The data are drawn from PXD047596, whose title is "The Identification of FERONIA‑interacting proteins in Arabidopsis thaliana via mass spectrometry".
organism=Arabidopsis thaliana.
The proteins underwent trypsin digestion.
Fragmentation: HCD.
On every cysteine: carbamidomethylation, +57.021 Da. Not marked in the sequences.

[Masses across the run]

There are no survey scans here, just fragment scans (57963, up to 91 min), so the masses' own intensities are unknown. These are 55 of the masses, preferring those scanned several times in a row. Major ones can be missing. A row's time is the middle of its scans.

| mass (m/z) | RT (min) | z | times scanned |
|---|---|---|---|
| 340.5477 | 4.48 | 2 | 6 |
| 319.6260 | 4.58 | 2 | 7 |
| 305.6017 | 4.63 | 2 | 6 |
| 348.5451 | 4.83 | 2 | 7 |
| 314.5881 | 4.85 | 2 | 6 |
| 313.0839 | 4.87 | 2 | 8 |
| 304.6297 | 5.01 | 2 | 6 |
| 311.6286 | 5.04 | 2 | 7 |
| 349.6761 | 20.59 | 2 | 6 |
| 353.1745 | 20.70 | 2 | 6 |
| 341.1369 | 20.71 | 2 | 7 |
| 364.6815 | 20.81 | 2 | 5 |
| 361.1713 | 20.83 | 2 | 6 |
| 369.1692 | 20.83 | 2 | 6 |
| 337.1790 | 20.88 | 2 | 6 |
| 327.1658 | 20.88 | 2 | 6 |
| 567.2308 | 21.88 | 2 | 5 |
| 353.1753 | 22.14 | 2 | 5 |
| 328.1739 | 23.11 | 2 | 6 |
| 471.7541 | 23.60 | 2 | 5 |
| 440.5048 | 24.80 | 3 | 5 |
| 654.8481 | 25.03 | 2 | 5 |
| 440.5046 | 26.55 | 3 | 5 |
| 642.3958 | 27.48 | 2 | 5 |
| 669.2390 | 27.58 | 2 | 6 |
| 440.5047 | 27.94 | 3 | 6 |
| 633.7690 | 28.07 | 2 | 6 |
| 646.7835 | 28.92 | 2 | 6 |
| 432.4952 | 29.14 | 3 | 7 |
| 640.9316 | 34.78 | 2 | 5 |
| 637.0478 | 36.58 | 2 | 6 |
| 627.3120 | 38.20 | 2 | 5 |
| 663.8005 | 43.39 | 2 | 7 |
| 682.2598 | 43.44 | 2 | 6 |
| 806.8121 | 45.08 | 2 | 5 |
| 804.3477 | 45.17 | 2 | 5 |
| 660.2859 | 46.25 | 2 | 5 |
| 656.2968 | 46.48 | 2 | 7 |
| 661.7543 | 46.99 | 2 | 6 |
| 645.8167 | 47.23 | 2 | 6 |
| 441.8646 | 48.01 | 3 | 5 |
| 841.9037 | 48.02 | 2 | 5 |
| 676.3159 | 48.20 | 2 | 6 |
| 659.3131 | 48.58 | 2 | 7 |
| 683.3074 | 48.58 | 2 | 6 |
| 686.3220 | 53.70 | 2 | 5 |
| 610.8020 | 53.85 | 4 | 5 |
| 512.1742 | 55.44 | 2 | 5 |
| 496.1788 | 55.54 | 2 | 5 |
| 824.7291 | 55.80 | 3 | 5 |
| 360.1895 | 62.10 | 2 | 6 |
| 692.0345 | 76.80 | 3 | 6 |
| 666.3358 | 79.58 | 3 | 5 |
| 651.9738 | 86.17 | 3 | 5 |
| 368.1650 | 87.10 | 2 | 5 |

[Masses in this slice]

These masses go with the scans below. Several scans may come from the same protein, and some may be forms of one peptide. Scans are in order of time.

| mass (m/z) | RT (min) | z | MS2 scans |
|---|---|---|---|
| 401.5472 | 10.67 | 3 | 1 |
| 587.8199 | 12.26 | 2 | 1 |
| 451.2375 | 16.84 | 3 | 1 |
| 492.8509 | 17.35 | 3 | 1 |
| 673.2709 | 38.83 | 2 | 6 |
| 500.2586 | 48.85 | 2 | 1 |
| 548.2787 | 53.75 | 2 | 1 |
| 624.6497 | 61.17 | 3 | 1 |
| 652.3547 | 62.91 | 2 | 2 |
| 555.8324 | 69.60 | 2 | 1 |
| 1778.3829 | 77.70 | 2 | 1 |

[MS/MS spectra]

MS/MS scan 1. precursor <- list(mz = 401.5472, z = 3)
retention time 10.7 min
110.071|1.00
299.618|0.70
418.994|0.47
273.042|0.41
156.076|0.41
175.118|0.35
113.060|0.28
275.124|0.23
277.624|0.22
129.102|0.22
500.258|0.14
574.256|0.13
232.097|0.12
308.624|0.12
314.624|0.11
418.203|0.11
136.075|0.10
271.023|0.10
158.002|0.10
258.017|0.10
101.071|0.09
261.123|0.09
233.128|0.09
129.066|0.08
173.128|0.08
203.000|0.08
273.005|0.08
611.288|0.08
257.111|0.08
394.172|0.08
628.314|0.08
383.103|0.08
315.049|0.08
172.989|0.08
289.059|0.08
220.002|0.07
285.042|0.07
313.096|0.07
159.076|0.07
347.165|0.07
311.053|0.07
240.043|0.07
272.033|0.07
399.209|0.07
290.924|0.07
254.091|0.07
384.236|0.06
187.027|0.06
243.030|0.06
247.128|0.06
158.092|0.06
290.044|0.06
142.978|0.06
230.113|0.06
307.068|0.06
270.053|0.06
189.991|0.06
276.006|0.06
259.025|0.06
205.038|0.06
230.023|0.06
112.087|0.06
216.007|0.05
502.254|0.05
Interpreted peaks:
* 110.07 = imm H
* 175.12 = y1
* 500.26 = y4
* 136.08 = imm Y
* 101.07 = imm Q
* 611.29 = y5-NH3
* 628.31 = y5
* 399.21 = y3
* 158.09 = y1-NH3
* 230.11 = b4-NH3²⁺
* 112.09 = imm R-NH3
Proposed sequence: KSPYVQTSHR
Confidence in the match: fairly high, 90%

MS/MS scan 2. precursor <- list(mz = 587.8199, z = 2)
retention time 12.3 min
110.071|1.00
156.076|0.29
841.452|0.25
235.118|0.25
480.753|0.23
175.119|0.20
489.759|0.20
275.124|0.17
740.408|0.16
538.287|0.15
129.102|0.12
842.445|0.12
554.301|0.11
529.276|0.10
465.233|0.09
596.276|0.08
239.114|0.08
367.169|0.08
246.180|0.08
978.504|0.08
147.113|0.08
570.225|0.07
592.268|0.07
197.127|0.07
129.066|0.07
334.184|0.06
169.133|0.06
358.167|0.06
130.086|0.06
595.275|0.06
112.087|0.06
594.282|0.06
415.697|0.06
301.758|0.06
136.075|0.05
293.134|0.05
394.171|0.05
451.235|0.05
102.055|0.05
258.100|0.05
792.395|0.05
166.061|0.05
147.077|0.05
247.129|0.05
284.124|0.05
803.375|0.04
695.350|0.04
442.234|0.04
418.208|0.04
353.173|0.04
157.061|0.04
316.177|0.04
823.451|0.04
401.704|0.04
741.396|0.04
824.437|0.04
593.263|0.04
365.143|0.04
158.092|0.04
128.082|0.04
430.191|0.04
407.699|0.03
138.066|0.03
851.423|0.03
Interpreted peaks:
* 110.07 = imm H
* 841.45 = y9
* 235.12 = internal-PH
* 480.75 = y10-H2O²⁺
* 489.76 = y10²⁺
* 740.41 = y8
* 538.29 = y11²⁺
* 129.10 = y1-H2O
* 554.30 = y6
* 529.28 = y11-H2O²⁺
* 465.23 = b10²⁺
* 239.11 = internal-HT
* 246.18 = y2
* 978.50 = y10
* 147.11 = y1
* 197.13 = b2
* 334.18 = b3
* 169.13 = a2
* 130.09 = y1-NH3
* 792.40 = b9
* 316.18 = b3-H2O
* 823.45 = y9-H2O
* 824.44 = y9-NH3
Proposed sequence: VPHTSVGGGHVK
Confidence in the match: high, 99%

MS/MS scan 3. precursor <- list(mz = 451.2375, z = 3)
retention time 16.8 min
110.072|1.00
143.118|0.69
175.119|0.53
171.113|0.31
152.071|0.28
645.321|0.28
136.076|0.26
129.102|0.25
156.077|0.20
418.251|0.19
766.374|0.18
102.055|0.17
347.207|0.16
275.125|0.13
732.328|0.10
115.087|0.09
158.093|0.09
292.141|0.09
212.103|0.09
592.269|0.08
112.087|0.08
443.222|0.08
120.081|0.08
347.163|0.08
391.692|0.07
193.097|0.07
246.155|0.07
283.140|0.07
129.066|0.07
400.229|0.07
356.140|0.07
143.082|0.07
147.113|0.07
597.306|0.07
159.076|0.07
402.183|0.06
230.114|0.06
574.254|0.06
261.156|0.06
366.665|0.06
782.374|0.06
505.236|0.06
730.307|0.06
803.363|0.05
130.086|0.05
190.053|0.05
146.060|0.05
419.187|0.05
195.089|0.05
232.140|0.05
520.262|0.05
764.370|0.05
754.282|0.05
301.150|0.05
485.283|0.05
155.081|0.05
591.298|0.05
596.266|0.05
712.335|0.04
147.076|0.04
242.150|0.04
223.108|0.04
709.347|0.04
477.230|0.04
Interpreted peaks:
* 110.07 = imm H
* 143.12 = a2
* 171.11 = b2
* 645.32 = y7
* 129.10 = y1-H2O
* 102.06 = imm E
* 391.69 = y8²⁺
* 147.11 = y1
* 230.11 = y5-H2O²⁺
* 261.16 = y3
* 782.37 = y8
* 130.09 = y1-NH3
* 520.26 = y11²⁺
* 764.37 = y8-H2O
* 301.15 = internal-AASA
* 591.30 = y13²⁺
* 242.15 = b3
* 477.23 = y5
Proposed sequence: AVAASAVHPASEGGK
Confidence in the match: high, 99%

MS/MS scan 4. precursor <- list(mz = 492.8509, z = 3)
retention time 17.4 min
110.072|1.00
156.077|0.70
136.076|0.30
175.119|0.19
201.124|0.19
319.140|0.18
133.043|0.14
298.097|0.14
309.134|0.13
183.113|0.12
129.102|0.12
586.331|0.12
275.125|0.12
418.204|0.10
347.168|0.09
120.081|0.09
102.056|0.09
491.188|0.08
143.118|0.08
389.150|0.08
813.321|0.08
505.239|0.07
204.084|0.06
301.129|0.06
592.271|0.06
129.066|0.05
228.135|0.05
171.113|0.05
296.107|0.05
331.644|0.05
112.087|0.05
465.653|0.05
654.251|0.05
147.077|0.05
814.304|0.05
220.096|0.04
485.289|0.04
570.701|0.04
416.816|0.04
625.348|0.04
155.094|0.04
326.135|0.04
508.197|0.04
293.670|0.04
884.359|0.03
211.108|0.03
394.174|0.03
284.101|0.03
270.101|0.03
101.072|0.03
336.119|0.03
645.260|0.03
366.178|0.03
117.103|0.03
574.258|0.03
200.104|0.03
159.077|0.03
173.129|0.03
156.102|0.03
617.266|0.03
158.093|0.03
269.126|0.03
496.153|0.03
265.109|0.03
Interpreted peaks:
* 110.07 = imm H
* 156.08 = y1
* 136.08 = imm Y
* 201.12 = a2
* 319.14 = y2
* 133.04 = imm C(cam)
* 298.10 = internal-HC
* 102.06 = a1
* 491.19 = y4
* 301.13 = y2-H2O
* 654.25 = y5
* 570.70 = b9-H2O²⁺
* 416.82 = y9³⁺
* 508.20 = b4-H2O
* 211.11 = b2-H2O
* 270.10 = internal-HC-CO
* 336.12 = internal-YGD
* 645.26 = b5-H2O
* 366.18 = b3
* 496.15 = internal-CYGD
Proposed sequence: EVHCHCYGDYH
Confidence in the match: medium, 75%
Other contenders: other (very low, 25%)

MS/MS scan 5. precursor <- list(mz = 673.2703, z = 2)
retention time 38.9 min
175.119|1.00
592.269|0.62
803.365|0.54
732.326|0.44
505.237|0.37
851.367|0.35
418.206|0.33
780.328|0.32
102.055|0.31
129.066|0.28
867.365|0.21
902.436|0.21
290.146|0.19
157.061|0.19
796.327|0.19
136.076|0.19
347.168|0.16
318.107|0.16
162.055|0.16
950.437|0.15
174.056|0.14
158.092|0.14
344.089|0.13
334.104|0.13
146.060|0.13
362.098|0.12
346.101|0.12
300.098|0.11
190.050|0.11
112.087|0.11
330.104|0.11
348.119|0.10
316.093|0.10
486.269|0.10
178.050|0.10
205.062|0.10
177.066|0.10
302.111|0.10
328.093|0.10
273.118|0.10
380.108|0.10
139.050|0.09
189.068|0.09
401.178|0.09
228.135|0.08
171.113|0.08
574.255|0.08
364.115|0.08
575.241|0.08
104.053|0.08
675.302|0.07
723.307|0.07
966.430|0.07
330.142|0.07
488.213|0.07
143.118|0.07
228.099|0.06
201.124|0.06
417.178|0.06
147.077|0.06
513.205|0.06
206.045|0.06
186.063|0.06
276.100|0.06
Interpreted peaks: -
Proposed sequence: unknown

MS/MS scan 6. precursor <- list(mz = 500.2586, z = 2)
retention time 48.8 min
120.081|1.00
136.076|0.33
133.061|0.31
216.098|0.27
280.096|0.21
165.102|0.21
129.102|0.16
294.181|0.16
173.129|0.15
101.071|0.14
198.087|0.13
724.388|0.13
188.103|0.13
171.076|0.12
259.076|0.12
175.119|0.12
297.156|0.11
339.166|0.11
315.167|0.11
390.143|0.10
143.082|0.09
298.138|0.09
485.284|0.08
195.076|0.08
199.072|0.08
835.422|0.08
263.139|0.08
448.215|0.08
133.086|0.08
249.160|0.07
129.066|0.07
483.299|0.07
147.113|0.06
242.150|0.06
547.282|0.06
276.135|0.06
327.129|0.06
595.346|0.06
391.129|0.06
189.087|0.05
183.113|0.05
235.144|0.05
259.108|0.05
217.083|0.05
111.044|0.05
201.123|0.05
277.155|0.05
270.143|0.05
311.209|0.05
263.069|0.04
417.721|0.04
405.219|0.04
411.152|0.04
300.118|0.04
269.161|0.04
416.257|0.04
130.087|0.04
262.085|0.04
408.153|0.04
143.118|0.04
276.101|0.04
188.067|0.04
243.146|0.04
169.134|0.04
Interpreted peaks:
* 120.08 = imm F
* 129.10 = y1-H2O
* 294.18 = y2
* 101.07 = imm Q
* 724.39 = y6
* 835.42 = y7-NH3
* 147.11 = y1
* 276.14 = b2
* 595.35 = y5
* 259.11 = b2-NH3
* 277.16 = y2-NH3
* 417.72 = y7-H2O²⁺
* 130.09 = y1-NH3
Proposed sequence: FQETSIFK
Confidence in the match: high, 98%

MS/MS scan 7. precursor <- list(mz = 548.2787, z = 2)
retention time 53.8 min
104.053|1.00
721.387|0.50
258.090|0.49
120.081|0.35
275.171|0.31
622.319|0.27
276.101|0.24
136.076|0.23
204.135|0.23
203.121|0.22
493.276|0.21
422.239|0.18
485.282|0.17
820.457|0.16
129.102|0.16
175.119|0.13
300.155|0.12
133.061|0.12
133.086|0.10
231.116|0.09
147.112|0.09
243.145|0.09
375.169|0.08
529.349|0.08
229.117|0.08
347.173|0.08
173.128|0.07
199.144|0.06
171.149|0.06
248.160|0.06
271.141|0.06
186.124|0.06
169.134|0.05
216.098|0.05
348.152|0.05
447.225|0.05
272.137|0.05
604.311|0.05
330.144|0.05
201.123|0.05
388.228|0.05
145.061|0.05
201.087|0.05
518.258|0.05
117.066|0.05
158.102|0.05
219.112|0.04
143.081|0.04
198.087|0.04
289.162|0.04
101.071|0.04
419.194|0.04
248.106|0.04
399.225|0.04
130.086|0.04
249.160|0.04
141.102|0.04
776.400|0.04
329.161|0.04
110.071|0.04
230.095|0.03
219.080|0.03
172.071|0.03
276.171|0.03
Interpreted peaks:
* 104.05 = imm M
* 721.39 = y7
* 258.09 = b3-H2O
* 120.08 = imm F
* 275.17 = y3
* 622.32 = y6
* 276.10 = b3
* 204.14 = y2
* 203.12 = internal-MV-CO
* 493.28 = y5
* 422.24 = y4
* 820.46 = y8
* 129.10 = y1-H2O
* 300.16 = internal-VEA
* 231.12 = internal-MV
* 147.11 = y1
* 375.17 = b4
* 229.12 = internal-VE
* 347.17 = a4
* 199.14 = internal-VV
* 171.15 = internal-VV-CO
* 186.12 = y2-H2O
* 348.15 = internal-EAF
* 447.23 = internal-VEAF
* 604.31 = y6-H2O
* 330.14 = internal-EAF-H2O
* 201.12 = internal-VE-CO
* 145.06 = b2
* 201.09 = internal-EA
* 117.07 = a2
* 219.11 = internal-AF
* 419.19 = internal-EAFA
* 248.11 = a3
* 399.23 = internal-VVEA
* 130.09 = y1-NH3
* 219.08 = internal-SM
Proposed sequence: GSMVVEAFAGK
Confidence in the match: high, 99%

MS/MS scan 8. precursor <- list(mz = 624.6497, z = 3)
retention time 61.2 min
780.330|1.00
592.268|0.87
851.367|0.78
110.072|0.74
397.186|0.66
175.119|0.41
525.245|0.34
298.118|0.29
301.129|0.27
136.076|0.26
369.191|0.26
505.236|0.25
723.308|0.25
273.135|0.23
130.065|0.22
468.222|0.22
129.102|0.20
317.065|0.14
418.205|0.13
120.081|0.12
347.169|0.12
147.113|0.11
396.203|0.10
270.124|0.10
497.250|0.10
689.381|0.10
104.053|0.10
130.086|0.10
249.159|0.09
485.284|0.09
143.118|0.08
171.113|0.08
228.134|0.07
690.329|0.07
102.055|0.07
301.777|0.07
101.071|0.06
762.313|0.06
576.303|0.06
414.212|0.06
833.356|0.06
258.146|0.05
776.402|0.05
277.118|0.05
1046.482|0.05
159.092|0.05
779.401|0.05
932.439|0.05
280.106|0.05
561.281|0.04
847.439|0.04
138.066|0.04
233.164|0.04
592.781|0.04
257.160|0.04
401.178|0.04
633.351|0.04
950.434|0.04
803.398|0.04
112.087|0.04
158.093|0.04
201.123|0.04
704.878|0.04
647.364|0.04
Interpreted peaks:
* 110.07 = imm H
* 301.13 = b2
* 136.08 = imm Y
* 273.14 = a2
* 129.10 = y1-H2O
* 120.08 = imm F
* 147.11 = y1
* 396.20 = b3-H2O
* 689.38 = y6
* 130.09 = y1-NH3
* 690.33 = b5
* 102.06 = imm E
* 101.07 = imm Q
* 576.30 = y5
* 414.21 = b3
* 258.15 = y2-NH3
* 1046.48 = b8
* 932.44 = b7
* 561.28 = b4
* 257.16 = y2-H2O
* 803.40 = b6
Proposed sequence: HYIFELENHLTEAQK
Confidence in the match: high, 99%

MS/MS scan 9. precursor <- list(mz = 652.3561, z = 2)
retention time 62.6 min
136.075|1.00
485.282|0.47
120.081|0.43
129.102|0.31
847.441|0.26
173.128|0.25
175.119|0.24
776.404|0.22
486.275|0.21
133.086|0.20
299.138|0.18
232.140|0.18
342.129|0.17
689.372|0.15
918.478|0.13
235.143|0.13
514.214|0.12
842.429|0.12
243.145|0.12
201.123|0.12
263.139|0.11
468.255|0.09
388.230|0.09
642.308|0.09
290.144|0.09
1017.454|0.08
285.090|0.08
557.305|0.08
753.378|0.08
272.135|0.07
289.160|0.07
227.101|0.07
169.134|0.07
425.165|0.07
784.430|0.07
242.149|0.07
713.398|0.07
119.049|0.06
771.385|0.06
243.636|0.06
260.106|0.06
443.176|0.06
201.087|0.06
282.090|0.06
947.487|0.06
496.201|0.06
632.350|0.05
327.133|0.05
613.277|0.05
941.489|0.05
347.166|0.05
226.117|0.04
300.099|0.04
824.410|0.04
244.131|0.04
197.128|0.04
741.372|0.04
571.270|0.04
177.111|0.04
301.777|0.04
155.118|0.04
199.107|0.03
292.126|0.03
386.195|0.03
Interpreted peaks:
* 136.08 = imm Y
* 129.10 = a2
* 175.12 = y1
* 232.14 = y2
* 557.31 = y5
* 784.43 = y8
* 713.40 = y7
* 947.49 = y9
* 347.17 = y3
* 226.12 = b3-H2O
* 244.13 = b3
* 292.13 = internal-YAG
Proposed sequence: GVSLYAGVPLN[+0.9840]GR
Confidence in the match: medium, 80%
Other contenders: other (very low, 20%)

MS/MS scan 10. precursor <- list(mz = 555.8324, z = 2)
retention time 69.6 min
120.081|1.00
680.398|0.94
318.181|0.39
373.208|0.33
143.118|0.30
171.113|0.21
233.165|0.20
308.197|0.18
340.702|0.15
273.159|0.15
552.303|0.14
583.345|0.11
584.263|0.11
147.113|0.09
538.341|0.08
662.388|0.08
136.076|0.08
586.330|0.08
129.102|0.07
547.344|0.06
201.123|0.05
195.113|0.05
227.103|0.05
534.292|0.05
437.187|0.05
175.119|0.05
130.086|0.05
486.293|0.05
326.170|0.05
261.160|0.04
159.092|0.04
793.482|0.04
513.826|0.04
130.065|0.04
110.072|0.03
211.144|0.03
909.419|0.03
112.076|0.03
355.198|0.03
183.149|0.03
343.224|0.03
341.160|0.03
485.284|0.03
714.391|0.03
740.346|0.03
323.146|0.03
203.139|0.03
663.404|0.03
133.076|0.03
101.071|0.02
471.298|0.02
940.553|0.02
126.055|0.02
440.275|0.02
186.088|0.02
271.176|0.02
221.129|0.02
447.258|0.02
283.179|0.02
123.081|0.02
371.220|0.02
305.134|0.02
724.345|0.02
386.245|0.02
Interpreted peaks:
* 120.08 = imm F
* 680.40 = y6
* 318.18 = b3
* 373.21 = y3
* 143.12 = a2
* 171.11 = b2
* 233.17 = internal-IF-CO
* 308.20 = internal-IPP
* 340.70 = y6²⁺
* 583.35 = y5
* 147.11 = y1
* 662.39 = y6-H2O
* 129.10 = y1-H2O
* 195.11 = internal-PP
* 227.10 = internal-PE
* 534.29 = internal-PPLPE
* 130.09 = y1-NH3
* 486.29 = y4
* 261.16 = internal-IF
* 793.48 = y7
* 211.14 = internal-IP
* 355.20 = y3-H2O
* 183.15 = internal-IP-CO
* 471.30 = internal-IFIP
* 940.55 = y8
Proposed sequence: GIFIPPLPEK
Confidence in the match: high, 99%

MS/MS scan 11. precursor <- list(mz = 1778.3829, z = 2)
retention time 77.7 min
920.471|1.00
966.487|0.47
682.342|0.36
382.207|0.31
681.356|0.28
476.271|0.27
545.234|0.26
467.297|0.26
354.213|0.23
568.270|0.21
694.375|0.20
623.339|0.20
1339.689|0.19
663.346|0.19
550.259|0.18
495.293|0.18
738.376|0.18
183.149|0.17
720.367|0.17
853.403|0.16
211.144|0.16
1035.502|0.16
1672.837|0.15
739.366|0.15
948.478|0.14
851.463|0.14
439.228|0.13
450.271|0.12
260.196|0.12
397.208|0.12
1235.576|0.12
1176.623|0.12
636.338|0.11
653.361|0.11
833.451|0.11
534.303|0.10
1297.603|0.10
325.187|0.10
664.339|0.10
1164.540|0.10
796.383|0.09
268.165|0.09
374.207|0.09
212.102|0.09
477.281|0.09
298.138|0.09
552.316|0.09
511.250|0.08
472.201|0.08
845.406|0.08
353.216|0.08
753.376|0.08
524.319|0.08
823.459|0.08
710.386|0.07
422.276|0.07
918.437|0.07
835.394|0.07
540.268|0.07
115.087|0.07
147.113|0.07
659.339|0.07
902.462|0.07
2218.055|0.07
Interpreted peaks:
* 920.47 = y8
* 966.49 = b11
* 382.21 = b5
* 681.36 = b8
* 476.27 = y4
* 545.23 = internal-PGGAFD
* 467.30 = a6
* 354.21 = a5
* 694.38 = y6
* 623.34 = y5
* 1339.69 = b14
* 663.35 = b8-H2O
* 495.29 = b6
* 738.38 = b9
* 183.15 = internal-PL-CO
* 720.37 = b9-H2O
* 211.14 = internal-PL
* 1035.50 = y9
* 1672.84 = y15
* 948.48 = b11-H2O
* 851.46 = b10
* 260.20 = y2
* 397.21 = internal-PLGE
* 1235.58 = y11
* 1176.62 = b13
* 653.36 = a8
* 833.45 = b10-H2O
* 534.30 = b7-H2O
* 325.19 = internal-PLN
* 1164.54 = y10
* 268.17 = internal-GPL
* 374.21 = internal-PLY
* 212.10 = internal-GGP
* 477.28 = b6-H2O
* 298.14 = internal-PEA
* 552.32 = b7
* 524.32 = a7
* 710.39 = a9
* 147.11 = y1
* 902.46 = y8-H2O
Proposed sequence: IGGGPLGEGLDPLYPGGAFDPLNLAEDPEAFSELK
Confidence in the match: high, 99%

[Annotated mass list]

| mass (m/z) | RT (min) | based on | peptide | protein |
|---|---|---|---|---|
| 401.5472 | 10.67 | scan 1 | KSPYVQTSHR | TUBG2 |
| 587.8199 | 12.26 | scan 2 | VPHTSVGGGHVK | ATHA2-1 |
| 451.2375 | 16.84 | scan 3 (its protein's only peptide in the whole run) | AVAASAVHPASEGGK | EMB3003 (rests on one peptide) |
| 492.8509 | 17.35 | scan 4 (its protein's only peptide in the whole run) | EVHCHCYGDYH (uncertain) | At3g05727, if the peptide is right (rests on one peptide) |
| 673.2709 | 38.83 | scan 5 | not assigned | - |
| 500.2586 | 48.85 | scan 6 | FQETSIFK | SNX1 |
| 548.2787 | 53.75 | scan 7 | GSMVVEAFAGK | DGR2 (or a close relative) |
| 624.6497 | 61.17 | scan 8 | HYIFELENHLTEAQK | SNX1 |
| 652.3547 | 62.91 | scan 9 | GVSLYAGVPLN[+0.9840]GR (uncertain) | SBT1.6, if the peptide is right |
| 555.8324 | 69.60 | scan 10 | GIFIPPLPEK | SNX1 |
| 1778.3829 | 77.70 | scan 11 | IGGGPLGEGLDPLYPGGAFDPLNLAEDPEAFSELK | LHCB2.4 (or a close relative) |

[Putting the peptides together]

- Scans 6, 8 and 10: 3 peptides of Sorting nexin 1 (SNX1, Q9FG38). These scans cover residues 84-93, 148-155 and 194-208 of its 402 residues.